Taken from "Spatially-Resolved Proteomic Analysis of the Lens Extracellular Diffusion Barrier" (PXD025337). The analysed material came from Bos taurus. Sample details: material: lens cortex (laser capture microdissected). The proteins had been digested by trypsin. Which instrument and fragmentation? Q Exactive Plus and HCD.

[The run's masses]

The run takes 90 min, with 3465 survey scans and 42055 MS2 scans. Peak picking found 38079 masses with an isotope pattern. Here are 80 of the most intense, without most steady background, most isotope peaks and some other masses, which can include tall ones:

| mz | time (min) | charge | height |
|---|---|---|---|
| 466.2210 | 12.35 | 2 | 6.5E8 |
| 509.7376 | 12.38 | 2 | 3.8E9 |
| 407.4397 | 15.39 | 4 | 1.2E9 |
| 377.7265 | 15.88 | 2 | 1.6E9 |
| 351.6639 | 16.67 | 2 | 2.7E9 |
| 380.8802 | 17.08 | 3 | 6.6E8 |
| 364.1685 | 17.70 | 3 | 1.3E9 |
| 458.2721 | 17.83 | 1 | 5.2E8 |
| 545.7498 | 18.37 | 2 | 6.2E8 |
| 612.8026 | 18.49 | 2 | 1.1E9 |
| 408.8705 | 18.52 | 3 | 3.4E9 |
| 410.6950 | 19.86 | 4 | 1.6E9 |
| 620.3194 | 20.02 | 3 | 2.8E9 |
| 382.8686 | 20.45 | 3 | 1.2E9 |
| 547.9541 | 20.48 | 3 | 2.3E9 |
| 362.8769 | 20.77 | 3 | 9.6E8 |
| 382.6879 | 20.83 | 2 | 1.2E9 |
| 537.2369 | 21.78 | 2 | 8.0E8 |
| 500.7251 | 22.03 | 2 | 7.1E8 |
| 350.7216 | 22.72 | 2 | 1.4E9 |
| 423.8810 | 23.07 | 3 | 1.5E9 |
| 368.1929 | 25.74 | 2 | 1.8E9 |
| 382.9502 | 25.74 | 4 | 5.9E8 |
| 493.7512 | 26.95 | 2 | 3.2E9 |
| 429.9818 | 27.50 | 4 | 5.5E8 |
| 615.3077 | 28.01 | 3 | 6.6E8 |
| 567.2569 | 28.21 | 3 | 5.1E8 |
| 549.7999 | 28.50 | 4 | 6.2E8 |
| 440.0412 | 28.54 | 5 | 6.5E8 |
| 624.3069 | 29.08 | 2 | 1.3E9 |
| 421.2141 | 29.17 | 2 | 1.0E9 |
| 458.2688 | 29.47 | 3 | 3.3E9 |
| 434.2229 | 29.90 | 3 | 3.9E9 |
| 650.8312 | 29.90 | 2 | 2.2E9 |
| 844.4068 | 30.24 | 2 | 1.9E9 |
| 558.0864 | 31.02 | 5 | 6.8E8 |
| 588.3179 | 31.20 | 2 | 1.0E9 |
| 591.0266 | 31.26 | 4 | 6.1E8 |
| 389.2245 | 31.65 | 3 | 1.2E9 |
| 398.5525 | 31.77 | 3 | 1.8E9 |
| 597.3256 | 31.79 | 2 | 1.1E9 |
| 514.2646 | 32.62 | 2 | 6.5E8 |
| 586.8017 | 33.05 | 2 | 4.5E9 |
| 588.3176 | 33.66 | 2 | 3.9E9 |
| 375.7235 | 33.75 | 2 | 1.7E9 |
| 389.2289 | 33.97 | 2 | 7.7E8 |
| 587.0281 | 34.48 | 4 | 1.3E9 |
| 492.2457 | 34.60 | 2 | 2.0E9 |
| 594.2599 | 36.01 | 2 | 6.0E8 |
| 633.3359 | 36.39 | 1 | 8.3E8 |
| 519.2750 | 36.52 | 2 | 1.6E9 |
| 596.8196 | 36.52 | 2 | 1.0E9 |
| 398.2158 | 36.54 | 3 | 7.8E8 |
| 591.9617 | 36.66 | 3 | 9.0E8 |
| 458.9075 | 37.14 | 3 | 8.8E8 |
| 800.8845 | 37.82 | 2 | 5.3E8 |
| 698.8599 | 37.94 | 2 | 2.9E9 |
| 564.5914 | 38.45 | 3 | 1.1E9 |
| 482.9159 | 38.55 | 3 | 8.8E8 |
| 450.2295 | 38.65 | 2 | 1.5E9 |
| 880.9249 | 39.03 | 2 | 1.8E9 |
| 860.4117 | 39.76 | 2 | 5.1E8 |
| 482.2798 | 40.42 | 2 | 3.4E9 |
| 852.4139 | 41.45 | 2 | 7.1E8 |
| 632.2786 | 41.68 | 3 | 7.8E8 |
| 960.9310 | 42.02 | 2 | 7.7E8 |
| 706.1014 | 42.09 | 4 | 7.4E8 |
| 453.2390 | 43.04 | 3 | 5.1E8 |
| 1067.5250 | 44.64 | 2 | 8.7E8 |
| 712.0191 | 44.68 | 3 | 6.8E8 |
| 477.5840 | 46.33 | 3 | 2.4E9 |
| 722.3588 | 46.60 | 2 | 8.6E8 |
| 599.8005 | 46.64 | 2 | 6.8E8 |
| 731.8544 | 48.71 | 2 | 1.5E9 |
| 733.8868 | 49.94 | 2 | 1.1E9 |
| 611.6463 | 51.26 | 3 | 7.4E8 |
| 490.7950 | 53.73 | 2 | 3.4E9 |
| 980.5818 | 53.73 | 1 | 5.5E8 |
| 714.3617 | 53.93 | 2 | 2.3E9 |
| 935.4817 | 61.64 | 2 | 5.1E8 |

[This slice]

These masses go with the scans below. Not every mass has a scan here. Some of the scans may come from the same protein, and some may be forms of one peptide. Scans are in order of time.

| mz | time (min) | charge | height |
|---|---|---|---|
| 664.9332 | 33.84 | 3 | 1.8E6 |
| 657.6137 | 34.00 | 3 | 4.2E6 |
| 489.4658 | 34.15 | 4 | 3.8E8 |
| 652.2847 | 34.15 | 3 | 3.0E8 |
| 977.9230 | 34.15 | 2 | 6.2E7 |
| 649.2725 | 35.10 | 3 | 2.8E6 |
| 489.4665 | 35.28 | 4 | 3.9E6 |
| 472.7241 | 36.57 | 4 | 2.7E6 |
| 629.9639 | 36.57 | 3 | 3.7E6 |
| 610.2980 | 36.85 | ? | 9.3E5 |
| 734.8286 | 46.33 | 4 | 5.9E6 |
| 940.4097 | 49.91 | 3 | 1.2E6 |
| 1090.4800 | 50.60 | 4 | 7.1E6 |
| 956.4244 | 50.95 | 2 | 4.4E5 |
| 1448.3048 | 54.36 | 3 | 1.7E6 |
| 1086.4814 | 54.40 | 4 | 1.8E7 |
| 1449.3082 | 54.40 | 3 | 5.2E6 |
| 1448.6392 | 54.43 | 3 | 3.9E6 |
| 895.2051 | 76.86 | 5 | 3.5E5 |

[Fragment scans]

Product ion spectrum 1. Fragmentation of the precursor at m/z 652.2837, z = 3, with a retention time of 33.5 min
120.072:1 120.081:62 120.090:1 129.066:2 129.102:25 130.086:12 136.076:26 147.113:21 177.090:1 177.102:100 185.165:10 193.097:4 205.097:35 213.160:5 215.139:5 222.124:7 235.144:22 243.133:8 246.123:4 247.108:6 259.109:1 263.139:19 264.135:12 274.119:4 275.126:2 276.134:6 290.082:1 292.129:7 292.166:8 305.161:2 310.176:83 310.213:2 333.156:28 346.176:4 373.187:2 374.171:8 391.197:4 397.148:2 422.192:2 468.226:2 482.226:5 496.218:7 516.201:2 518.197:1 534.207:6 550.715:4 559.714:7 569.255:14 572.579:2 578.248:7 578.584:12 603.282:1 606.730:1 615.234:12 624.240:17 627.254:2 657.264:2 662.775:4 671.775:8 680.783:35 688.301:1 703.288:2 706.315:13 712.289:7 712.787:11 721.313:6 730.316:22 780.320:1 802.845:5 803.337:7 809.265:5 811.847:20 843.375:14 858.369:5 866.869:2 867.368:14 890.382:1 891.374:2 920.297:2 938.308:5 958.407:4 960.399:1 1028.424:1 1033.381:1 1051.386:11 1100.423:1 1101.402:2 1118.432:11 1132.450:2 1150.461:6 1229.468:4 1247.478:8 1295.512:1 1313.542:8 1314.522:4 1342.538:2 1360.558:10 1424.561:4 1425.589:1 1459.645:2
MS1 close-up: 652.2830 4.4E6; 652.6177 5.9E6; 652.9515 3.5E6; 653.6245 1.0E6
ID: GFQYVLEC[Carbamidomethyl]DHHSGDYK (99%)
Fragment matches: 147.11 (y1); 310.18 (y2); 482.23 (y4); 569.26 (y5); 706.32 (y6); 843.38 (y7); 422.19 (y7^2+); 958.41 (y8); 1118.43 (y9); 559.71 (y9^2+); 1247.48 (y10); 624.24 (y10^2+); 1360.56 (y11); 680.78 (y11^2+); 730.32 (y12^2+); 811.85 (y13^2+); 205.10 (b2); 333.16 (b3); 496.22 (b4); 129.10 (y1-H2O); 130.09 (y1-NH3); 292.17 (y2-H2O); 688.30 (y6-H2O); 1100.42 (y9-H2O); 1101.40 (y9-NH3); 550.72 (y9-H2O^2+); 1229.47 (y10-H2O); 615.23 (y10-H2O^2+); 1342.54 (y11-H2O); 671.78 (y11-H2O^2+); 721.31 (y12-H2O^2+); 802.85 (y13-H2O^2+); 803.34 (y13-NH3^2+); 866.87 (y14-H2O^2+); 867.37 (y14-NH3^2+); 177.10 (a2); 305.16 (a3); 468.23 (a4); 185.17 (internal VL-CO); 213.16 (internal VL); 215.14 (internal LE-CO); 235.14 (internal YV-CO); 243.13 (internal LE); 263.14 (internal YV); 264.14 (internal QY-CO); 275.13 (internal HH); 276.13 (internal FQ); 290.08 (internal EC[Carbamidomethyl]); 292.13 (internal QY); 391.20 (internal QYV); 397.15 (internal HSGD); 120.08 (immonium F); 136.08 (immonium Y)

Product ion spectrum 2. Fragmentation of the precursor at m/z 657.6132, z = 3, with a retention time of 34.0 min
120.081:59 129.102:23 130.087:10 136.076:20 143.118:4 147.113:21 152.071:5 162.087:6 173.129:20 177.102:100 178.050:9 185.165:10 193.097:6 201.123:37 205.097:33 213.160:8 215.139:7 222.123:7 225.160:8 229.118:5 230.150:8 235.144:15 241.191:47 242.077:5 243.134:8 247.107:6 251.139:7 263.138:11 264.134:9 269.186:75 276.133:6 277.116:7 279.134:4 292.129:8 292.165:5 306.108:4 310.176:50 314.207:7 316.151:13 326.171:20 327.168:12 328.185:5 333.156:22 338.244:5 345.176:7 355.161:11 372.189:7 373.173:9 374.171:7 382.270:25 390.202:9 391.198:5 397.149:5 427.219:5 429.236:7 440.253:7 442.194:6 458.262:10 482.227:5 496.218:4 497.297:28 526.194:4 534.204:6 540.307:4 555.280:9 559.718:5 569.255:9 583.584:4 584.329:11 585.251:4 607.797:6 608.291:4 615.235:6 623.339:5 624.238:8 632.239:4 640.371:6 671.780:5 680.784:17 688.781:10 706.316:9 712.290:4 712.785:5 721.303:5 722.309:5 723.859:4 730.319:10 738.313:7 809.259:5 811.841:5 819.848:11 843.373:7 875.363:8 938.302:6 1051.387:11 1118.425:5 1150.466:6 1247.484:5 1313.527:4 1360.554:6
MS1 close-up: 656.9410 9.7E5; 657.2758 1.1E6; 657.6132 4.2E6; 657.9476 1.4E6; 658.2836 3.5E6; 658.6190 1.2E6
ID: no reliable match

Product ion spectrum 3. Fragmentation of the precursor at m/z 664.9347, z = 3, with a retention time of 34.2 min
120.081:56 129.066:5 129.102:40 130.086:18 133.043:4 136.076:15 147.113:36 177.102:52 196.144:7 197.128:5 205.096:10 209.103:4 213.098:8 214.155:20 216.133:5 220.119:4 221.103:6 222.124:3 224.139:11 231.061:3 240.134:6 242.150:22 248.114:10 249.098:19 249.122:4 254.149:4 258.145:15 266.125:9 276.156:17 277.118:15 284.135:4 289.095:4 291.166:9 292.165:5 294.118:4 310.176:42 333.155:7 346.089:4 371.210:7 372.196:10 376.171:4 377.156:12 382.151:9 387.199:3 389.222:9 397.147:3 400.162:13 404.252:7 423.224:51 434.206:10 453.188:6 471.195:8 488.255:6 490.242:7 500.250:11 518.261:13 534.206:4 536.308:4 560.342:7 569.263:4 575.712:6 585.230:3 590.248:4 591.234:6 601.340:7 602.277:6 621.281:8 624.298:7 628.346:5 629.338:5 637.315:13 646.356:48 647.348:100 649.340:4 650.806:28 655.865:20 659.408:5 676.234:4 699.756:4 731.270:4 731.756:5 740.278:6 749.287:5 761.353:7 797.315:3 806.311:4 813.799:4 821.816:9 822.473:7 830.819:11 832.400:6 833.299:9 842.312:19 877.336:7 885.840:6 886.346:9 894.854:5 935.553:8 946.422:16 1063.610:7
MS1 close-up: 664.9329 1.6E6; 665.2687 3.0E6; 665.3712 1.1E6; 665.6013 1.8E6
ID: GFQYVLEC[Carbamidomethyl]DHHSGDYK + a calcium ion in place of two protons (+37.947 Da) (site open) (40%)
Fragment matches: 147.11 (y1); 310.18 (y2); 569.26 (y5); 699.76 (y11^2+); 749.29 (y12^2+); 830.82 (y13^2+); 894.85 (y14^2+); 205.10 (b2); 333.16 (b3); 842.31 (b14^2+); 129.10 (y1-H2O); 130.09 (y1-NH3); 292.17 (y2-H2O); 471.20 (y8-NH3^2+); 740.28 (y12-H2O^2+); 821.82 (y13-H2O^2+); 885.84 (y14-H2O^2+); 886.35 (y14-NH3^2+); 833.30 (b14-H2O^2+); 177.10 (a2); 397.15 (internal HSGD); 120.08 (immonium F); 133.04 (immonium C(cam)); 136.08 (immonium Y)

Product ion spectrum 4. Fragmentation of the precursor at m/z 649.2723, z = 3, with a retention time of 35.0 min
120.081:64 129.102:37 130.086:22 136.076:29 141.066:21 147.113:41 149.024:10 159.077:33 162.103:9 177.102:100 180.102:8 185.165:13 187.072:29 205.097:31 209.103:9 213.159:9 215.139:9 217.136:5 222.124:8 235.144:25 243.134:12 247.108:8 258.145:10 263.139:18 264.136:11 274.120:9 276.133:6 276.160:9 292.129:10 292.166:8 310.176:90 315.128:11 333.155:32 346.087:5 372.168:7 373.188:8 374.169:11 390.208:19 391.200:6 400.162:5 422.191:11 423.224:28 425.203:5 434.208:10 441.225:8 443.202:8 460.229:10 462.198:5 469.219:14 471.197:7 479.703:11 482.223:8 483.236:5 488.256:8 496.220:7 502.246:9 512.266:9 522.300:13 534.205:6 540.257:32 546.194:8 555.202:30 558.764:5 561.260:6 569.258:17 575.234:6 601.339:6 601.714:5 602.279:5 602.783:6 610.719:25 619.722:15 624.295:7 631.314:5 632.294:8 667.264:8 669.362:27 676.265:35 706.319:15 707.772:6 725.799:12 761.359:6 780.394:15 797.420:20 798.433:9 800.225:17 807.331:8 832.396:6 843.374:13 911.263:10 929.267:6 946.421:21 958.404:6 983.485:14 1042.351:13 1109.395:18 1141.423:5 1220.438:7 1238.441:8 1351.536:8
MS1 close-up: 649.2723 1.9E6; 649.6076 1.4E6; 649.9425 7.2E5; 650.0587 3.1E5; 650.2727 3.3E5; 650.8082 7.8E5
Against scan 1, this peptide measures about 9.03 Da lighter. Shared peaks include scan 1's y1, y2, y4, y5, y6, y7, y7^2+ and y8. Shifted by that mass, divided by the ion's charge: scan 1's y9 to 1109.40, y9^2+ to 555.20, y10 to 1238.44, y10^2+ to 619.72, y11^2+ to 676.27.
ID: GFQYVLEC[Trioxidation]DHHSGDYK (90%)
Fragment matches: 147.11 (y1); 310.18 (y2); 425.20 (y3); 482.22 (y4); 569.26 (y5); 706.32 (y6); 843.37 (y7); 422.19 (y7^2+); 958.40 (y8); 479.70 (y8^2+); 1109.40 (y9); 555.20 (y9^2+); 1238.44 (y10); 619.72 (y10^2+); 676.27 (y11^2+); 725.80 (y12^2+); 807.33 (y13^2+); 205.10 (b2); 333.16 (b3); 496.22 (b4); 129.10 (y1-H2O); 130.09 (y1-NH3); 292.17 (y2-H2O); 546.19 (y9-H2O^2+); 1220.44 (y10-H2O); 610.72 (y10-H2O^2+); 667.26 (y11-H2O^2+); 177.10 (a2); 185.17 (internal VL-CO); 213.16 (internal VL); 215.14 (internal LE-CO); 235.14 (internal YV-CO); 243.13 (internal LE); 263.14 (internal YV); 264.14 (internal QY-CO); 276.13 (internal FQ); 292.13 (internal QY); 391.20 (internal QYV); 120.08 (immonium F); 136.08 (immonium Y)

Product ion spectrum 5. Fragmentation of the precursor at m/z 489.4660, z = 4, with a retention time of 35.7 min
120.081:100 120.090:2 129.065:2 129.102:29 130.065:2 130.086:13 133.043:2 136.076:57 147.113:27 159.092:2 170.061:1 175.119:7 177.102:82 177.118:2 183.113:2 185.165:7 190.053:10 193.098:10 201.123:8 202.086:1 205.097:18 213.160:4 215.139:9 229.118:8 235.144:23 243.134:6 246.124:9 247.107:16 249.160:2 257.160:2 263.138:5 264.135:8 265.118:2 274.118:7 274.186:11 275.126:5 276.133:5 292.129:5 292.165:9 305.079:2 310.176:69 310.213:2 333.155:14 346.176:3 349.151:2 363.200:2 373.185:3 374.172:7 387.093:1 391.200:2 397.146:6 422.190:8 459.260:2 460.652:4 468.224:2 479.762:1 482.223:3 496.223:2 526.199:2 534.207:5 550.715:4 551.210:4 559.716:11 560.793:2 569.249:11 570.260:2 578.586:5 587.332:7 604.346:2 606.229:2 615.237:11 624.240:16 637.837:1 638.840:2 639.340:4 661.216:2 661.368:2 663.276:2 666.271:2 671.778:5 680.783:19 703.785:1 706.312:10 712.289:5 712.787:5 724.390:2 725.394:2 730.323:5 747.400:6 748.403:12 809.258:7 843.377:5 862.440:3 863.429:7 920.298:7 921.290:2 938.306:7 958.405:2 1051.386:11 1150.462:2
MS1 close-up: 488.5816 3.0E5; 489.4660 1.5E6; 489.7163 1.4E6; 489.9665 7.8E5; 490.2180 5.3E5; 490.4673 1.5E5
Same neutral mass as scan 1, in a different charge state, but 2 min later. The peaks in common include that scan's y6, y7, y7^2+, y8, y9^2+, y10^2+, y11^2+ and y12^2+.
ID: GFQYVLEC[Carbamidomethyl]DHHSGDYK (99%)
Fragment matches: 147.11 (y1); 310.18 (y2); 482.22 (y4); 569.25 (y5); 706.31 (y6); 843.38 (y7); 422.19 (y7^2+); 958.41 (y8); 559.72 (y9^2+); 624.24 (y10^2+); 680.78 (y11^2+); 730.32 (y12^2+); 205.10 (b2); 333.16 (b3); 496.22 (b4); 129.10 (y1-H2O); 130.09 (y1-NH3); 292.17 (y2-H2O); 550.72 (y9-H2O^2+); 551.21 (y9-NH3^2+); 615.24 (y10-H2O^2+); 671.78 (y11-H2O^2+); 177.10 (a2); 468.22 (a4); 185.17 (internal VL-CO); 213.16 (internal VL); 215.14 (internal LE-CO); 235.14 (internal YV-CO); 243.13 (internal LE); 263.14 (internal YV); 264.14 (internal QY-CO); 275.13 (internal HH); 276.13 (internal FQ); 292.13 (internal QY); 391.20 (internal QYV); 397.15 (internal HSGD); 120.08 (immonium F); 133.04 (immonium C(cam)); 136.08 (immonium Y)

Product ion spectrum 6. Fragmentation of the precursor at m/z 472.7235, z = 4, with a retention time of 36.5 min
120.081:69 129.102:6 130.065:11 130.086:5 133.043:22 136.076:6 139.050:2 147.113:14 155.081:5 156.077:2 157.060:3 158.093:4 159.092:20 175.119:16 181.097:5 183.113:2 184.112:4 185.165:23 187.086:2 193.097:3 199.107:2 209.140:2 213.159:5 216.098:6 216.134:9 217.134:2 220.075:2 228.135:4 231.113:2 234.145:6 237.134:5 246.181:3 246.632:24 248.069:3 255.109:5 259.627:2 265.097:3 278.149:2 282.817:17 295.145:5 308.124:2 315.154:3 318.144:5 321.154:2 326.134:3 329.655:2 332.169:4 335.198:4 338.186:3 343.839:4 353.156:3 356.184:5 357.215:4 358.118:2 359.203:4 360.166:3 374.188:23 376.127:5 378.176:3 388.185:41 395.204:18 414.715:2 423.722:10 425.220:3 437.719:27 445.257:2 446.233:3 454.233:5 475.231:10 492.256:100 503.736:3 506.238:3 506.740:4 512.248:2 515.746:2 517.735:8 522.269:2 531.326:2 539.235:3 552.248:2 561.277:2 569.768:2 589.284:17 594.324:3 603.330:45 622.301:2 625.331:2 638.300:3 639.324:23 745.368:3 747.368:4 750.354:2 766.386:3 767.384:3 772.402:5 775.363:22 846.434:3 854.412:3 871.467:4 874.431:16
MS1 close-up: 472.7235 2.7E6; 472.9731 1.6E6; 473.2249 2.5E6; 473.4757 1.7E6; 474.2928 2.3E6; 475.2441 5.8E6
ID: HVHSGAWVC[Carbamidomethyl]SQFPGYR (99%)
Fragment matches: 175.12 (y1); 395.20 (y3); 492.26 (y4); 246.63 (y4^2+); 639.32 (y5); 767.38 (y6); 854.41 (y7); 237.13 (b2); 231.11 (b4^2+); 259.63 (b5^2+); 589.28 (b6); 295.15 (b6^2+); 775.36 (b7); 388.19 (b7^2+); 874.43 (b8); 437.72 (b8^2+); 517.74 (b9^2+); 158.09 (y1-NH3); 321.15 (y2-NH3); 378.18 (y3-NH3); 475.23 (y4-NH3); 622.30 (y5-NH3); 750.35 (y6-NH3); 356.18 (b3-H2O); 552.25 (b10-H2O^2+); 209.14 (a2); 747.37 (a7); 846.43 (a8); 155.08 (internal PG); 216.10 (internal SQ); 220.08 (internal C[Carbamidomethyl]S-CO); 248.07 (internal C[Carbamidomethyl]S); 318.14 (internal PGY); 353.16 (internal HSGA); 358.12 (internal C[Carbamidomethyl]SQ-H2O); 376.13 (internal C[Carbamidomethyl]SQ); 120.08 (immonium F); 133.04 (immonium C(cam)); 136.08 (immonium Y); 159.09 (immonium W)

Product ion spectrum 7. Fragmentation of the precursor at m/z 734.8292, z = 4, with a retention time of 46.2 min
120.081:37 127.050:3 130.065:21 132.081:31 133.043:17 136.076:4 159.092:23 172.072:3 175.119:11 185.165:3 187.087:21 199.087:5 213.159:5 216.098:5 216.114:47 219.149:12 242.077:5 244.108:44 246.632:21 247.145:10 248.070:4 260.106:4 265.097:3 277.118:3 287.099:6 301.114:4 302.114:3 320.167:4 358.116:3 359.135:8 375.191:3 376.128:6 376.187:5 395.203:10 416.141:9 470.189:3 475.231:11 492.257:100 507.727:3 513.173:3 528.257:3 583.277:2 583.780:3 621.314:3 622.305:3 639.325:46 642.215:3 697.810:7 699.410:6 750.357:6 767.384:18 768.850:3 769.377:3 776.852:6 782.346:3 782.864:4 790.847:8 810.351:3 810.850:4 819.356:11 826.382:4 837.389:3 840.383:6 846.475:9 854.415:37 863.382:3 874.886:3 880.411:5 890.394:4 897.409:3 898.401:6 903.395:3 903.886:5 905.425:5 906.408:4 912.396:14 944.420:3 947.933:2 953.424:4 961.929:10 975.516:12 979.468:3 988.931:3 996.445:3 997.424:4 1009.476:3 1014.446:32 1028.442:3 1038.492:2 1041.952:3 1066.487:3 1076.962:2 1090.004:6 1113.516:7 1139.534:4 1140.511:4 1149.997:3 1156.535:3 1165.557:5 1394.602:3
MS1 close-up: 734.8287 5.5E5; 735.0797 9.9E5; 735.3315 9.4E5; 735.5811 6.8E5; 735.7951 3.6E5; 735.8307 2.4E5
Relative to scan 6, this peptide measures about 1048.42 Da heavier. The peaks in common include scan 6's y1, y3, y4, y4^2+, y5, y6 and y7. Moved by the same mass, divided by the ion's charge: that scan's b6^2+ to 819.36 (b16^2+ here), b7^2+ to 912.40 (b17^2+ here), b8^2+ to 961.93 (b18^2+ here), b9^2+ to 1041.95 (b19^2+ here).
ID: GWDGNEVGSFHVHSGAWVC[Carbamidomethyl]SQFPGYR (99%)
Fragment matches: 175.12 (y1); 395.20 (y3); 492.26 (y4); 246.63 (y4^2+); 639.33 (y5); 320.17 (y5^2+); 767.38 (y6); 854.42 (y7); 1014.45 (y8); 507.73 (y8^2+); 1113.52 (y9); 826.38 (y14^2+); 1090.00 (y19^2+); 1139.53 (y20^2+); 898.40 (y24^3+); 244.11 (b2); 359.14 (b3); 819.36 (b16^2+); 912.40 (b17^2+); 961.93 (b18^2+); 1041.95 (b19^2+); 475.23 (y4-NH3); 622.31 (y5-NH3); 750.36 (y6-NH3); 837.39 (y7-NH3); 996.45 (y8-H2O); 997.42 (y8-NH3); 513.17 (b5-NH3); 642.22 (b6-NH3); 810.35 (b16-H2O^2+); 810.85 (b16-NH3^2+); 903.40 (b17-H2O^2+); 903.89 (b17-NH3^2+); 953.42 (b18-NH3^2+); 216.11 (a2); 172.07 (internal GN); 216.10 (internal SQ); 248.07 (internal C[Carbamidomethyl]S); 260.11 (internal VC[Carbamidomethyl]); 287.10 (internal DGN); 301.11 (internal GNE); 302.11 (internal WD); 358.12 (internal C[Carbamidomethyl]SQ-H2O); 376.13 (internal C[Carbamidomethyl]SQ); 416.14 (internal DGNE); 120.08 (immonium F); 133.04 (immonium C(cam)); 136.08 (immonium Y); 159.09 (immonium W)

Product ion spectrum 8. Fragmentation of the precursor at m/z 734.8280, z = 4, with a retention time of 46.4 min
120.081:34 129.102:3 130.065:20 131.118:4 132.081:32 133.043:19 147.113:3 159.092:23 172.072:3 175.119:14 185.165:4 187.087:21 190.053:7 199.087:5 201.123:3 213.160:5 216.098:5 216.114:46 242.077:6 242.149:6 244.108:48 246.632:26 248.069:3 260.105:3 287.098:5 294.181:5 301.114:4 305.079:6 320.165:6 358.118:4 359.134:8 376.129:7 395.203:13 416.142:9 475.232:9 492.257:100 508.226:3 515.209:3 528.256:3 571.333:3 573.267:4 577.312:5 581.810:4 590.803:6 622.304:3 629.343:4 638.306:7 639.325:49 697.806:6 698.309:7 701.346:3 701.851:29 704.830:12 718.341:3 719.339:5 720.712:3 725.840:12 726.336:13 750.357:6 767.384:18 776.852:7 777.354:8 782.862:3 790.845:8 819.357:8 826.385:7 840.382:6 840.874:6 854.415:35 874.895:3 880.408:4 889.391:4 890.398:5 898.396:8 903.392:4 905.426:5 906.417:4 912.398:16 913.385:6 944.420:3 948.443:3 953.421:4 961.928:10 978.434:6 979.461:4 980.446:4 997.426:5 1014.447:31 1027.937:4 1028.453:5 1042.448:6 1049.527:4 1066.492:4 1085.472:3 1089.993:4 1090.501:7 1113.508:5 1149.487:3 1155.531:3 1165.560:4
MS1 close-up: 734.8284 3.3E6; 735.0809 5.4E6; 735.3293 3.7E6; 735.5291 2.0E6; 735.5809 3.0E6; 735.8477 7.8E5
Same precursor as scan 7 and at about the same time. Shared peaks include scan 7's y5^2+, y6, y7, y8, y9, y14^2+, y19^2+ and y24^3+.
ID: GWDGNEVGSFHVHSGAWVC[Carbamidomethyl]SQFPGYR (99%)
Fragment matches: 175.12 (y1); 395.20 (y3); 492.26 (y4); 246.63 (y4^2+); 639.33 (y5); 320.17 (y5^2+); 767.38 (y6); 854.42 (y7); 1014.45 (y8); 1113.51 (y9); 826.39 (y14^2+); 1089.99 (y19^2+); 898.40 (y24^3+); 244.11 (b2); 359.13 (b3); 819.36 (b16^2+); 912.40 (b17^2+); 961.93 (b18^2+); 1085.47 (b20^2+); 1149.49 (b21^2+); 475.23 (y4-NH3); 622.30 (y5-NH3); 750.36 (y6-NH3); 997.43 (y8-NH3); 903.39 (b17-H2O^2+); 953.42 (b18-NH3^2+); 216.11 (a2); 172.07 (internal GN); 216.10 (internal SQ); 248.07 (internal C[Carbamidomethyl]S); 260.11 (internal VC[Carbamidomethyl]); 287.10 (internal DGN); 301.11 (internal GNE); 358.12 (internal C[Carbamidomethyl]SQ-H2O); 376.13 (internal C[Carbamidomethyl]SQ); 416.14 (internal DGNE); 120.08 (immonium F); 133.04 (immonium C(cam)); 159.09 (immonium W); 1090.50 (y19^2+ isotope)

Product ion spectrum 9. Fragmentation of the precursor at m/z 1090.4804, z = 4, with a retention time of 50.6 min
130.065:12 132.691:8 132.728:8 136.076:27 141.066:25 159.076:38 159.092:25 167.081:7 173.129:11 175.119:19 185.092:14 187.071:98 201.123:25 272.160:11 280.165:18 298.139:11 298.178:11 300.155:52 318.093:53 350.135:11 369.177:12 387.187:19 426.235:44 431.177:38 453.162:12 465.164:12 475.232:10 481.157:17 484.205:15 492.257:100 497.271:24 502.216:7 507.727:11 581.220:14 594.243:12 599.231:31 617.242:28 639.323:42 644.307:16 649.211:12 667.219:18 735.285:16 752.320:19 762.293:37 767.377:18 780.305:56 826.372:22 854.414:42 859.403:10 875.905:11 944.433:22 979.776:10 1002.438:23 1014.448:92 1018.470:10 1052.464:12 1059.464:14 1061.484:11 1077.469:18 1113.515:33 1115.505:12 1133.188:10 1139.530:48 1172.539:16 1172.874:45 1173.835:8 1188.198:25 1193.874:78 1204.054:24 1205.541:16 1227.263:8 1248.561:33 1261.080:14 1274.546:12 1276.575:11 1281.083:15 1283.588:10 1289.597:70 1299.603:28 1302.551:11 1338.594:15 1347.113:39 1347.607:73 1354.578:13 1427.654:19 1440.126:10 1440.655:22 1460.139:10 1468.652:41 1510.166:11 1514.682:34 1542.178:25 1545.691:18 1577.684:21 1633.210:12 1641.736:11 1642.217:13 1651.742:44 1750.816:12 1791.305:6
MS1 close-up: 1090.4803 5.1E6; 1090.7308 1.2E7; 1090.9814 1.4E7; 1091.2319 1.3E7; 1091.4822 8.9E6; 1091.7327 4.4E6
Against scan 7, the neutral mass is about 1422.60 Da heavier. The peaks in common include scan 7's y5, y6, y7, y8, y8^2+, y9, y14^2+ and y20^2+.
ID: GELSDDYPSLQAM[Oxidation]GWDGNEVGSFHVHSGAWVC[Carbamidomethyl]SQFPGYR (99%)
Fragment matches: 175.12 (y1); 492.26 (y4); 639.32 (y5); 767.38 (y6); 854.41 (y7); 1014.45 (y8); 507.73 (y8^2+); 1113.52 (y9); 1299.60 (y10); 1427.65 (y12); 1514.68 (y13); 1651.74 (y14); 826.37 (y14^2+); 1750.82 (y15); 875.91 (y15^2+); 944.43 (y16^2+); 1061.48 (y18^2+); 1139.53 (y20^2+); 1204.05 (y21^2+); 1261.08 (y22^2+); 1289.60 (y23^2+); 1347.11 (y24^2+); 1440.13 (y25^2+); 1468.65 (y26^2+); 1542.18 (y27^2+); 1577.68 (y28^2+); 1641.74 (y29^2+); 1193.87 (y32^3+); 187.07 (b2); 300.16 (b3); 387.19 (b4); 502.22 (b5); 617.24 (b6); 780.31 (b7); 1077.47 (b10); 1205.54 (b11); 1276.58 (b12); 1354.58 (b25^2+); 475.23 (y4-NH3); 1281.08 (y23-NH3^2+); 1338.59 (y24-NH3^2+); 1460.14 (y26-NH3^2+); 1510.17 (y27-CH4SO^2+); 1545.69 (y28-CH4SO^2+); 1633.21 (y29-NH3^2+); 369.18 (b4-H2O); 484.21 (b5-H2O); 599.23 (b6-H2O); 762.29 (b7-H2O); 1059.46 (b10-H2O); 159.08 (a2); 272.16 (a3); 167.08 (internal PS-H2O); 173.13 (internal LS-CO); 185.09 (internal PS); 201.12 (internal LS); 280.17 (internal PSL-H2O); 298.18 (internal PSL); 318.09 (internal SDD); 426.24 (internal PSLQ); 431.18 (internal LSDD); 481.16 (internal SDDY); 497.27 (internal PSLQA); 644.31 (internal PSLQAM[Oxidation]); 136.08 (immonium Y); 159.09 (immonium W); 1347.61 (y24^2+ isotope)

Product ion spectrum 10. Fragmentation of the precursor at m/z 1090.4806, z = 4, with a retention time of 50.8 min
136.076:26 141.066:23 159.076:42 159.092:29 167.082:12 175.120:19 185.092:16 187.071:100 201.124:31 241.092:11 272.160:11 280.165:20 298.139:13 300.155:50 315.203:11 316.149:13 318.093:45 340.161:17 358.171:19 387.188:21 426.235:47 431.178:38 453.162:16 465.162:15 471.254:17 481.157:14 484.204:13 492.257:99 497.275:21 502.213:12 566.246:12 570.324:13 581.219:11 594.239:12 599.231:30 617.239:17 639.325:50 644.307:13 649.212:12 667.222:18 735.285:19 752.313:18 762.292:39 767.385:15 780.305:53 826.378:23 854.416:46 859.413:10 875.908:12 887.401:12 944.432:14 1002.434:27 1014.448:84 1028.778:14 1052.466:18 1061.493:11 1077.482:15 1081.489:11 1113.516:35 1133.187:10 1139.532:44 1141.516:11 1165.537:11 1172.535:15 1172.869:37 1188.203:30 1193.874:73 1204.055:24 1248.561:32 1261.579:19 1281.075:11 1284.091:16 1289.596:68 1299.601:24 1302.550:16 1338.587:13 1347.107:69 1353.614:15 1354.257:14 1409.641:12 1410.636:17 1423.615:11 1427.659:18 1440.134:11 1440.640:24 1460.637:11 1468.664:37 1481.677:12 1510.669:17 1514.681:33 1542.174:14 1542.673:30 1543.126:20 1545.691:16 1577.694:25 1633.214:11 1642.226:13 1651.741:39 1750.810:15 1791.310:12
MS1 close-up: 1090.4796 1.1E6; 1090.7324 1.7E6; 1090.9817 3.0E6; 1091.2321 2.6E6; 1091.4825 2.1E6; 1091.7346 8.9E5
The same precursor as scan 9 and at about the same time. Recurring here: scan 9's y21^2+, y23^2+, y24^2+, y25^2+, y26^2+, y27^2+, y28^2+ and y32^3+.
ID: GELSDDYPSLQAM[Oxidation]GWDGNEVGSFHVHSGAWVC[Carbamidomethyl]SQFPGYR (99%)
Fragment matches: 175.12 (y1); 492.26 (y4); 639.33 (y5); 767.39 (y6); 854.42 (y7); 1014.45 (y8); 1113.52 (y9); 1299.60 (y10); 1427.66 (y12); 1514.68 (y13); 1651.74 (y14); 826.38 (y14^2+); 1750.81 (y15); 875.91 (y15^2+); 944.43 (y16^2+); 1061.49 (y18^2+); 1139.53 (y20^2+); 1204.06 (y21^2+); 1289.60 (y23^2+); 1347.11 (y24^2+); 1440.13 (y25^2+); 1468.66 (y26^2+); 1542.17 (y27^2+); 1577.69 (y28^2+); 1193.87 (y32^3+); 187.07 (b2); 300.16 (b3); 387.19 (b4); 502.21 (b5); 617.24 (b6); 780.31 (b7); 1077.48 (b10); 1423.62 (b13); 1353.61 (y11-NH3); 1409.64 (y12-H2O); 1410.64 (y12-NH3); 1081.49 (y19-NH3^2+); 1281.08 (y23-NH3^2+); 1338.59 (y24-NH3^2+); 1545.69 (y28-CH4SO^2+); 1633.21 (y29-NH3^2+); 484.20 (b5-H2O); 599.23 (b6-H2O); 762.29 (b7-H2O); 159.08 (a2); 272.16 (a3); 752.31 (a7); 167.08 (internal PS-H2O); 185.09 (internal PS); 201.12 (internal LS); 298.14 (internal LSD-H2O); 316.15 (internal LSD); 318.09 (internal SDD); 426.24 (internal PSLQ); 431.18 (internal LSDD); 481.16 (internal SDDY); 497.28 (internal PSLQA); 644.31 (internal PSLQAM[Oxidation]); 136.08 (immonium Y); 159.09 (immonium W); 1440.64 (y25^2+ isotope); 1542.67 (y27^2+ isotope)

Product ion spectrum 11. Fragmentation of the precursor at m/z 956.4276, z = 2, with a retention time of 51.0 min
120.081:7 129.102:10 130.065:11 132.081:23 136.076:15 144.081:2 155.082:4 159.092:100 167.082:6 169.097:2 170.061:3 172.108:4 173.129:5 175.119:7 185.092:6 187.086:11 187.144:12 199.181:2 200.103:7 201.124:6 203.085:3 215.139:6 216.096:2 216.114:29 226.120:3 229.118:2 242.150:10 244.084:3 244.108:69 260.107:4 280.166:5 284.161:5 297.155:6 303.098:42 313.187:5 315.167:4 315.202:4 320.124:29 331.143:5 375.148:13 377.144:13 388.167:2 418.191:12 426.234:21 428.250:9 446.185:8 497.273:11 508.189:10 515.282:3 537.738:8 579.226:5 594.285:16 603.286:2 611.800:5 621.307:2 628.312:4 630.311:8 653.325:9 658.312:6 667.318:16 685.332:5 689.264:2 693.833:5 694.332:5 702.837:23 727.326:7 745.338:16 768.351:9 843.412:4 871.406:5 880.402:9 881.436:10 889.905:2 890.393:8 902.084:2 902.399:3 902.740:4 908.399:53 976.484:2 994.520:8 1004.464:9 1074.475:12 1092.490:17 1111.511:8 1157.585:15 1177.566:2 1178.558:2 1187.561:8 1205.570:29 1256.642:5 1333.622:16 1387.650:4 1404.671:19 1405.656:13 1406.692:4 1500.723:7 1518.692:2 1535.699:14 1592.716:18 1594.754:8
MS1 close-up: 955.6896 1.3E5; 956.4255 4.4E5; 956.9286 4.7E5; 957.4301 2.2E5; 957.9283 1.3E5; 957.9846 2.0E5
ID: KGELSDDYPSLQAMGWD (99%)
Fragment matches: 320.12 (y2); 377.14 (y3); 508.19 (y4); 579.23 (y5); 1004.46 (y9); 315.17 (b3); 428.25 (b4); 515.28 (b5); 630.31 (b6); 745.34 (b7); 908.40 (b8); 1092.49 (b10); 1205.57 (b11); 603.29 (b11^2+); 1333.62 (b12); 667.32 (b12^2+); 1404.67 (b13); 702.84 (b13^2+); 1535.70 (b14); 768.35 (b14^2+); 1592.72 (b15); 889.91 (b16^2+); 689.26 (y6-H2O); 169.10 (b2-NH3); 297.16 (b3-H2O); 497.27 (b5-H2O); 727.33 (b7-H2O); 890.39 (b8-H2O); 446.19 (b8-NH3^2+); 1074.48 (b10-H2O); 537.74 (b10-H2O^2+); 1187.56 (b11-H2O); 594.29 (b11-H2O^2+); 658.31 (b12-H2O^2+); 1387.65 (b13-NH3); 693.83 (b13-H2O^2+); 694.33 (b13-NH3^2+); 1518.69 (b14-NH3); 880.40 (a8); 1177.57 (a11); 167.08 (internal PS-H2O); 172.11 (internal QA-CO); 173.13 (internal LS-CO); 185.09 (internal PS); 200.10 (internal QA); 201.12 (internal LS); 203.09 (internal AM); 216.11 (internal GW-CO); 242.15 (internal LQ); 244.11 (internal GW); 260.11 (internal AMG); 313.19 (internal LQA); 331.14 (internal QAM); 375.15 (internal MGW); 388.17 (internal QAMG); 426.23 (internal PSLQ); 628.31 (internal PSLQAM); 136.08 (immonium Y); 159.09 (immonium W)

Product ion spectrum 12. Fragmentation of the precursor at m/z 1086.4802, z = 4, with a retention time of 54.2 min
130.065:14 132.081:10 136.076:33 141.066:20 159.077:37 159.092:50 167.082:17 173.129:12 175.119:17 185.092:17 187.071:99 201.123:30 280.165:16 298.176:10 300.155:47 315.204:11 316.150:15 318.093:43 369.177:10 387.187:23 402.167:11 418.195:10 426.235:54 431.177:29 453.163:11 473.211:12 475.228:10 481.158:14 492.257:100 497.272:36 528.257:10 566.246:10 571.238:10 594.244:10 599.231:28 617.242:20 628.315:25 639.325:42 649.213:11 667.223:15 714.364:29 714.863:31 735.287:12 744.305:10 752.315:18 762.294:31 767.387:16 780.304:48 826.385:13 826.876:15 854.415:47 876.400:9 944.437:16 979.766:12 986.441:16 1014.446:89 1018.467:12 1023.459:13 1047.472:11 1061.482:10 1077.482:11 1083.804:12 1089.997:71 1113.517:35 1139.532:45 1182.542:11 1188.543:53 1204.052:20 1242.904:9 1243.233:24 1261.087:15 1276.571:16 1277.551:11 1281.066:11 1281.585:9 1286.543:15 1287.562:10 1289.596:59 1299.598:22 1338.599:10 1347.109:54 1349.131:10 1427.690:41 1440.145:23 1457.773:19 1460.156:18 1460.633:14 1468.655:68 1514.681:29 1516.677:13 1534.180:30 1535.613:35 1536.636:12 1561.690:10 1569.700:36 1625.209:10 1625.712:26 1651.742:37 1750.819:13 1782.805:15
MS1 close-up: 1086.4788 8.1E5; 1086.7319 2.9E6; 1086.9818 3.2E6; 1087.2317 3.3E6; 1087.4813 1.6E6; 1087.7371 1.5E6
Against scan 9, this peptide measures about 16.00 Da lighter. Recurring here: that scan's y18^2+, y20^2+, y21^2+, y22^2+, y23^2+, y24^2+, y25^2+ and y26^2+. Moved by the same mass, divided by the ion's charge: scan 9's y27^2+ to 1534.18, y28^2+ to 1569.70, y32^3+ to 1188.54.
ID: GELSDDYPSLQAMGWDGNEVGSFHVHSGAWVC[Carbamidomethyl]SQFPGYR (99%)
Fragment matches: 175.12 (y1); 492.26 (y4); 639.33 (y5); 767.39 (y6); 854.42 (y7); 1014.45 (y8); 1113.52 (y9); 1299.60 (y10); 1514.68 (y13); 1651.74 (y14); 826.39 (y14^2+); 1750.82 (y15); 944.44 (y16^2+); 1061.48 (y18^2+); 1090.00 (y19^2+); 1139.53 (y20^2+); 1204.05 (y21^2+); 1261.09 (y22^2+); 1289.60 (y23^2+); 1347.11 (y24^2+); 1440.15 (y25^2+); 1468.66 (y26^2+); 1534.18 (y27^2+); 1569.70 (y28^2+); 1188.54 (y32^3+); 1242.90 (y33^3+); 187.07 (b2); 300.16 (b3); 387.19 (b4); 617.24 (b6); 780.30 (b7); 1077.48 (b10); 1276.57 (b12); 475.23 (y4-NH3); 1281.59 (y10-H2O); 1281.07 (y23-NH3^2+); 1338.60 (y24-NH3^2+); 1460.16 (y26-NH3^2+); 1625.21 (y29-NH3^2+); 369.18 (b4-H2O); 599.23 (b6-H2O); 762.29 (b7-H2O); 159.08 (a2); 752.32 (a7); 167.08 (internal PS-H2O); 173.13 (internal LS-CO); 185.09 (internal PS); 201.12 (internal LS); 280.17 (internal PSL-H2O); 298.18 (internal PSL); 316.15 (internal LSD); 318.09 (internal SDD); 426.24 (internal PSLQ); 431.18 (internal LSDD); 481.16 (internal SDDY); 497.27 (internal PSLQA); 628.32 (internal PSLQAM); 136.08 (immonium Y); 159.09 (immonium W); 1243.23 (y33^3+ isotope); 1625.71 (y29-NH3^2+ isotope)

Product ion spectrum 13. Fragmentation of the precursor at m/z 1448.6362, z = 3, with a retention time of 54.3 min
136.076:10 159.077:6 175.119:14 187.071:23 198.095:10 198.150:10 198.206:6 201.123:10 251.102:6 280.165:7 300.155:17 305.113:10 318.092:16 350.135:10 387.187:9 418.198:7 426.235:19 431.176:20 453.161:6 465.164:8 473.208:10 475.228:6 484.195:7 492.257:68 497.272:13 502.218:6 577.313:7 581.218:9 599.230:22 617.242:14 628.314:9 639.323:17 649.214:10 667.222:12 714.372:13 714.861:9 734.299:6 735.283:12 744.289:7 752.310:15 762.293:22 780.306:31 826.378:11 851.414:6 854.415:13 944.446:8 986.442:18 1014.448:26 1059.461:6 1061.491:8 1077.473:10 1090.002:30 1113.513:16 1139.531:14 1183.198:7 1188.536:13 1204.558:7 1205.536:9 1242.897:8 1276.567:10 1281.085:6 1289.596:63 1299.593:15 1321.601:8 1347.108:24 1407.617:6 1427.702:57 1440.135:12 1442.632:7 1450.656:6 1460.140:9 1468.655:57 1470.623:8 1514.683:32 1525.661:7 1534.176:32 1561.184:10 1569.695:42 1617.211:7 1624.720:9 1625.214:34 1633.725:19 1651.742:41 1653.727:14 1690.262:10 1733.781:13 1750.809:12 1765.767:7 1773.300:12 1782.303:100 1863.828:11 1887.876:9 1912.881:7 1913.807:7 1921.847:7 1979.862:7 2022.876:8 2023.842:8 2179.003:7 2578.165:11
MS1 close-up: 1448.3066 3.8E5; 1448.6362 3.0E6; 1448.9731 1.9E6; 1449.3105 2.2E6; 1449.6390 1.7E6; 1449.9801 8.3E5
ID: GELSDDYPSLQAMGWDGNEVGSFHVHSGAWVC[Carbamidomethyl]SQFPGYR selected as M+1 (99%)
Fragment matches: 175.12 (y1); 492.26 (y4); 639.32 (y5); 854.42 (y7); 1014.45 (y8); 1113.51 (y9); 1299.59 (y10); 1514.68 (y13); 1651.74 (y14); 826.38 (y14^2+); 1750.81 (y15); 1887.88 (y16); 944.45 (y16^2+); 1061.49 (y18^2+); 2179.00 (y19); 1090.00 (y19^2+); 1139.53 (y20^2+); 2578.17 (y23); 1289.60 (y23^2+); 1347.11 (y24^2+); 1440.14 (y25^2+); 1468.66 (y26^2+); 1534.18 (y27^2+); 1569.70 (y28^2+); 1633.73 (y29^2+); 1690.26 (y30^2+); 1733.78 (y31^2+); 1782.30 (y32^2+); 1863.83 (y33^2+); 187.07 (b2); 300.16 (b3); 387.19 (b4); 502.22 (b5); 617.24 (b6); 780.31 (b7); 1077.47 (b10); 1205.54 (b11); 1276.57 (b12); 1407.62 (b13); 475.23 (y4-NH3); 1281.09 (y23-NH3^2+); 1460.14 (y26-NH3^2+); 1525.66 (y27-NH3^2+); 1561.18 (y28-NH3^2+); 1624.72 (y29-H2O^2+); 1625.21 (y29-NH3^2+); 1773.30 (y32-H2O^2+); 599.23 (b6-H2O); 762.29 (b7-H2O); 1059.46 (b10-H2O); 159.08 (a2); 752.31 (a7); 1442.63 (parent-NH3^3+); 201.12 (internal LS); 318.09 (internal SDD); 426.24 (internal PSLQ); 431.18 (internal LSDD); 497.27 (internal PSLQA); 628.31 (internal PSLQAM); 136.08 (immonium Y)

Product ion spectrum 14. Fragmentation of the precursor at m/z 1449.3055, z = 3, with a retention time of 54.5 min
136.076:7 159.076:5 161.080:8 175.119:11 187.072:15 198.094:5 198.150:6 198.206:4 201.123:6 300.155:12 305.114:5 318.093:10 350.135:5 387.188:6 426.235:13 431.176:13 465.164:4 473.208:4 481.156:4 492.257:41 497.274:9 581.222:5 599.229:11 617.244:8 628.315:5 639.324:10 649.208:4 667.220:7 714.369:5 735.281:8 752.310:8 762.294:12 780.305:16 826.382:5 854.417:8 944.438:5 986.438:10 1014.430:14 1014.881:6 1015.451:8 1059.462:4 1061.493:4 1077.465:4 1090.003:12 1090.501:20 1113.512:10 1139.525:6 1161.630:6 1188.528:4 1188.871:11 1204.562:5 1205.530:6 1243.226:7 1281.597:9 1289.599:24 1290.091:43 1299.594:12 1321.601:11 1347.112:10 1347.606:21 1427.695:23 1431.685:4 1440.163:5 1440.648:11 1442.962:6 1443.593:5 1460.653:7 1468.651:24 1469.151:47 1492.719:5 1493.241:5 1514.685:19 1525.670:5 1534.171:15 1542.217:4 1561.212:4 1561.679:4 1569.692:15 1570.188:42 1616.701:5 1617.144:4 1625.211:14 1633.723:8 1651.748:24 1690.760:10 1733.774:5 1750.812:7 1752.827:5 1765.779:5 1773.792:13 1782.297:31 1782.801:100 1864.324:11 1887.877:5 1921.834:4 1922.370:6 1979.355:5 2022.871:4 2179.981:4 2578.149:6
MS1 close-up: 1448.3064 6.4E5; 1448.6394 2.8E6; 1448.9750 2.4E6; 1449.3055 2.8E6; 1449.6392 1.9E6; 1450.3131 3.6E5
ID: GELSDDYPSLQ[Deamidated]AMGWDGNEVGSFHVHSGAWVC[Carbamidomethyl]SQFPGYR selected as M+2 (45%); alternatively GELSDDYPSLQAMGWDGN[Deamidated]EVGSFHVHSGAWVC[Carbamidomethyl]SQFPGYR selected as M+2 (40%)
Fragment matches (best match): 175.12 (y1); 492.26 (y4); 639.32 (y5); 854.42 (y7); 1113.51 (y9); 1299.59 (y10); 1514.69 (y13); 1651.75 (y14); 826.38 (y14^2+); 1750.81 (y15); 1887.88 (y16); 944.44 (y16^2+); 1061.49 (y18^2+); 1090.00 (y19^2+); 1139.53 (y20^2+); 2578.15 (y23); 1289.60 (y23^2+); 1347.11 (y24^2+); 1468.65 (y26^2+); 1534.17 (y27^2+); 1569.69 (y28^2+); 1690.76 (y30^2+); 1782.80 (y32^2+); 1864.32 (y33^2+); 1921.83 (y34^2+); 1979.36 (y35^2+); 2022.87 (y36^2+); 187.07 (b2); 300.16 (b3); 387.19 (b4); 617.24 (b6); 780.31 (b7); 1077.47 (b10); 161.08 (y2-NH3^2+); 1281.60 (y10-H2O); 1633.72 (y14-H2O); 1733.77 (y15-NH3); 1525.67 (y27-NH3^2+); 1625.21 (y29-H2O^2+); 1773.79 (y32-H2O^2+); 599.23 (b6-H2O); 762.29 (b7-H2O); 1059.46 (b10-H2O); 159.08 (a2); 752.31 (a7); 1442.96 (parent-NH3^3+); 201.12 (internal LS); 318.09 (internal SDD); 431.18 (internal LSDD); 481.16 (internal SDDY); 136.08 (immonium Y); 1090.50 (y19^2+ isotope); 1290.09 (y23^2+ isotope); 1347.61 (y24^2+ isotope); 1469.15 (y26^2+ isotope); 1570.19 (y28^2+ isotope)

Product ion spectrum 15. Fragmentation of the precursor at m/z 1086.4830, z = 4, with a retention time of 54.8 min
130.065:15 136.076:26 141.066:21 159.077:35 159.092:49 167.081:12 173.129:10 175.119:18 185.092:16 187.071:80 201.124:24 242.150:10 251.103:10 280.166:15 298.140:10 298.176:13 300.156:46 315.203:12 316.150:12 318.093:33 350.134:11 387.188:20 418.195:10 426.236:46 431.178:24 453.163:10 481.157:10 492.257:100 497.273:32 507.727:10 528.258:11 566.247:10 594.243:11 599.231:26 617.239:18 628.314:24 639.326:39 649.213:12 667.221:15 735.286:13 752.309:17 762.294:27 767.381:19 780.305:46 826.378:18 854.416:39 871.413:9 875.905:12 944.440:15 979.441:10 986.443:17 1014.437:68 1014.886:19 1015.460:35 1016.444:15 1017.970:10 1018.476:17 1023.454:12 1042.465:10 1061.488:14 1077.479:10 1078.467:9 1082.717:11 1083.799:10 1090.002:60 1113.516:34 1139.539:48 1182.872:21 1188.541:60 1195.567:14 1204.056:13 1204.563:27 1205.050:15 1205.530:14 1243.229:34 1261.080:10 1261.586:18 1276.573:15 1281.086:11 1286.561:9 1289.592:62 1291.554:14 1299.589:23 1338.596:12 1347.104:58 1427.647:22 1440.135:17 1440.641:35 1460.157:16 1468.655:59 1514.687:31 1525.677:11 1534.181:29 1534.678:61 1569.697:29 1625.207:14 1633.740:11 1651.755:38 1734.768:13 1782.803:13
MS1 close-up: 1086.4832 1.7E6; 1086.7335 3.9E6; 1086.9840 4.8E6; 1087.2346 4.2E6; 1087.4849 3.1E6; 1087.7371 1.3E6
The same precursor as scan 12. Recurring here: that scan's y22^2+, y23^2+, y24^2+, y25^2+, y26^2+, y27^2+, y28^2+ and y32^3+.
ID: GELSDDYPSLQAMGWDGNEVGSFHVHSGAWVC[Carbamidomethyl]SQFPGYR (99%)
Fragment matches: 175.12 (y1); 492.26 (y4); 639.33 (y5); 767.38 (y6); 854.42 (y7); 507.73 (y8^2+); 1113.52 (y9); 1299.59 (y10); 1427.65 (y12); 1514.69 (y13); 1651.76 (y14); 826.38 (y14^2+); 875.91 (y15^2+); 944.44 (y16^2+); 1017.97 (y17^2+); 1061.49 (y18^2+); 1090.00 (y19^2+); 1139.54 (y20^2+); 1204.06 (y21^2+); 1261.08 (y22^2+); 1289.59 (y23^2+); 1347.10 (y24^2+); 1440.14 (y25^2+); 1468.66 (y26^2+); 979.44 (y26^3+); 1534.18 (y27^2+); 1569.70 (y28^2+); 1188.54 (y32^3+); 187.07 (b2); 300.16 (b3); 387.19 (b4); 617.24 (b6); 780.31 (b7); 1077.48 (b10); 1205.53 (b11); 1276.57 (b12); 1281.09 (y23-NH3^2+); 1338.60 (y24-NH3^2+); 1625.21 (y29-NH3^2+); 599.23 (b6-H2O); 762.29 (b7-H2O); 159.08 (a2); 752.31 (a7); 167.08 (internal PS-H2O); 173.13 (internal LS-CO); 185.09 (internal PS); 201.12 (internal LS); 242.15 (internal LQ); 280.17 (internal PSL-H2O); 298.14 (internal LSD-H2O); 298.18 (internal PSL); 316.15 (internal LSD); 318.09 (internal SDD); 426.24 (internal PSLQ); 431.18 (internal LSDD); 481.16 (internal SDDY); 497.27 (internal PSLQA); 628.31 (internal PSLQAM); 136.08 (immonium Y); 159.09 (immonium W); 1018.48 (y17^2+ isotope); 1204.56 (y21^2+ isotope); 1261.59 (y22^2+ isotope); 1440.64 (y25^2+ isotope); 1534.68 (y27^2+ isotope)

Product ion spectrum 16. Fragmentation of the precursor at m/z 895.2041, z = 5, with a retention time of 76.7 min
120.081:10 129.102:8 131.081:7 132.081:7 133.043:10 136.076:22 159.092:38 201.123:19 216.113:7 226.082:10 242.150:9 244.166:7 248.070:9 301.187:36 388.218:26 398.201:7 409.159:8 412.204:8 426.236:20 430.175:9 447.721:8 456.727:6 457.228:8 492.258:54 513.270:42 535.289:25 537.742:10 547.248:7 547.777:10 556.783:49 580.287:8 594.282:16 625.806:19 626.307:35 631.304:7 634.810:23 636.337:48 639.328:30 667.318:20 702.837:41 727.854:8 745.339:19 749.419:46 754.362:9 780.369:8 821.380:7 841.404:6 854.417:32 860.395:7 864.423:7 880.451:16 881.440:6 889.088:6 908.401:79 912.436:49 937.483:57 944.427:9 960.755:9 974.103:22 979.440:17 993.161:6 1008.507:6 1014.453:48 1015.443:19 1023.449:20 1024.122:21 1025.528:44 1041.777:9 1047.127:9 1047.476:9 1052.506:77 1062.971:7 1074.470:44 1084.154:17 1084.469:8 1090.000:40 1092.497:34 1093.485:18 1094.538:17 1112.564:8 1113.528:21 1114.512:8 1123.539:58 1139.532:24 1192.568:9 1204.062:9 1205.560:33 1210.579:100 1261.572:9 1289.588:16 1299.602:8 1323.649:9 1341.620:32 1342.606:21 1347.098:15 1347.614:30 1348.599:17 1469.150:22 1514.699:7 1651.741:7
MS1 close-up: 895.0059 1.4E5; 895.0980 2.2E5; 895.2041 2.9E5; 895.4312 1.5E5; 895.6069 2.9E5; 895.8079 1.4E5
ID: KGELSDDYPSLQAMGWDGNEVGSFHVHSGAWVC[Carbamidomethyl]SQFPGYR selected as M+1 (60%); alternatively KGELSDDYPSLQAMGWDGN[Deamidated]EVGSFHVHSGAWVC[Carbamidomethyl]SQFPGYR (20%)
The 1 Da shift has two readings: isotope or deamidation.
Fragment matches (best match): 492.26 (y4); 639.33 (y5); 854.42 (y7); 1014.45 (y8); 1113.53 (y9); 1299.60 (y10); 1514.70 (y13); 1651.74 (y14); 944.43 (y16^2+); 1090.00 (y19^2+); 1139.53 (y20^2+); 1204.06 (y21^2+); 1289.59 (y23^2+); 1347.10 (y24^2+); 979.44 (y26^3+); 1348.60 (y36^3+); 745.34 (b7); 908.40 (b8); 1092.50 (b10); 1205.56 (b11); 667.32 (b12^2+); 702.84 (b13^2+); 1015.44 (b28^3+); 1074.47 (b10-H2O); 537.74 (b10-H2O^2+); 594.28 (b11-H2O^2+); 426.24 (internal PSLQ); 120.08 (immonium F); 133.04 (immonium C(cam)); 136.08 (immonium Y); 159.09 (immonium W)

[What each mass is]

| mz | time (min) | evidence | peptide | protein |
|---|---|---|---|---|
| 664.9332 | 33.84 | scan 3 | GFQYVLEC[Carbamidomethyl]DHHSGDYK + a calcium ion in place of two protons (+37.947 Da) (site open) (only a guess) | CRYBA4, if the peptide is right |
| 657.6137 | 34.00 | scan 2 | unknown | - |
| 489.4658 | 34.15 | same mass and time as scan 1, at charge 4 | GFQYVLEC[Carbamidomethyl]DHHSGDYK | CRYBA4 |
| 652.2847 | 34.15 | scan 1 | GFQYVLEC[Carbamidomethyl]DHHSGDYK | CRYBA4 |
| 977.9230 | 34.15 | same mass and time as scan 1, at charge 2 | GFQYVLEC[Carbamidomethyl]DHHSGDYK | CRYBA4 |
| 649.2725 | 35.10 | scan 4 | GFQYVLEC[Trioxidation]DHHSGDYK | CRYBA4 |
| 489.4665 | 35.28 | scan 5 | GFQYVLEC[Carbamidomethyl]DHHSGDYK | CRYBA4 |
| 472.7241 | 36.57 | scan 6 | HVHSGAWVC[Carbamidomethyl]SQFPGYR | CRYBA4 |
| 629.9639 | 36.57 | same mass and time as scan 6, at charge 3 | HVHSGAWVC[Carbamidomethyl]SQFPGYR | CRYBA4 |
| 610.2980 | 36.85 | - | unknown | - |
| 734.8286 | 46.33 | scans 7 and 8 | GWDGNEVGSFHVHSGAWVC[Carbamidomethyl]SQFPGYR | CRYBA4 |
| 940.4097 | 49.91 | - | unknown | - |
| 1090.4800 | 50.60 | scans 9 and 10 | GELSDDYPSLQAM[Oxidation]GWDGNEVGSFHVHSGAWVC[Carbamidomethyl]SQFPGYR | CRYBA4 |
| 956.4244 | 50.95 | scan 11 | KGELSDDYPSLQAMGWD | CRYBA4 |
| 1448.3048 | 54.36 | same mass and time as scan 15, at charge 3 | GELSDDYPSLQAMGWDGNEVGSFHVHSGAWVC[Carbamidomethyl]SQFPGYR | CRYBA4 |
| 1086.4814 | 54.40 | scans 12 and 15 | GELSDDYPSLQAMGWDGNEVGSFHVHSGAWVC[Carbamidomethyl]SQFPGYR | CRYBA4 |
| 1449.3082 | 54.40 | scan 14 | GELSDDYPSLQ[Deamidated]AMGWDGNEVGSFHVHSGAWVC[Carbamidomethyl]SQFPGYR selected as M+2 (uncertain) | CRYBA4 |
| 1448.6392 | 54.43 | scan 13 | GELSDDYPSLQAMGWDGNEVGSFHVHSGAWVC[Carbamidomethyl]SQFPGYR selected as M+1 | CRYBA4 |
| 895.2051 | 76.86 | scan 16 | KGELSDDYPSLQAMGWDGNEVGSFHVHSGAWVC[Carbamidomethyl]SQFPGYR selected as M+1 (uncertain) | CRYBA4, if the peptide is right |

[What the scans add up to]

- Scans 1, 4, 5, 6, 7, 8, 9, 10, 11, 12, 13, 14 and 15: 5 peptides of Beta-crystallin A4 (CRYBA4, P11842). These scans cover residues 133-188 of its 210 residues. Scans 3 and 16 may belong here too.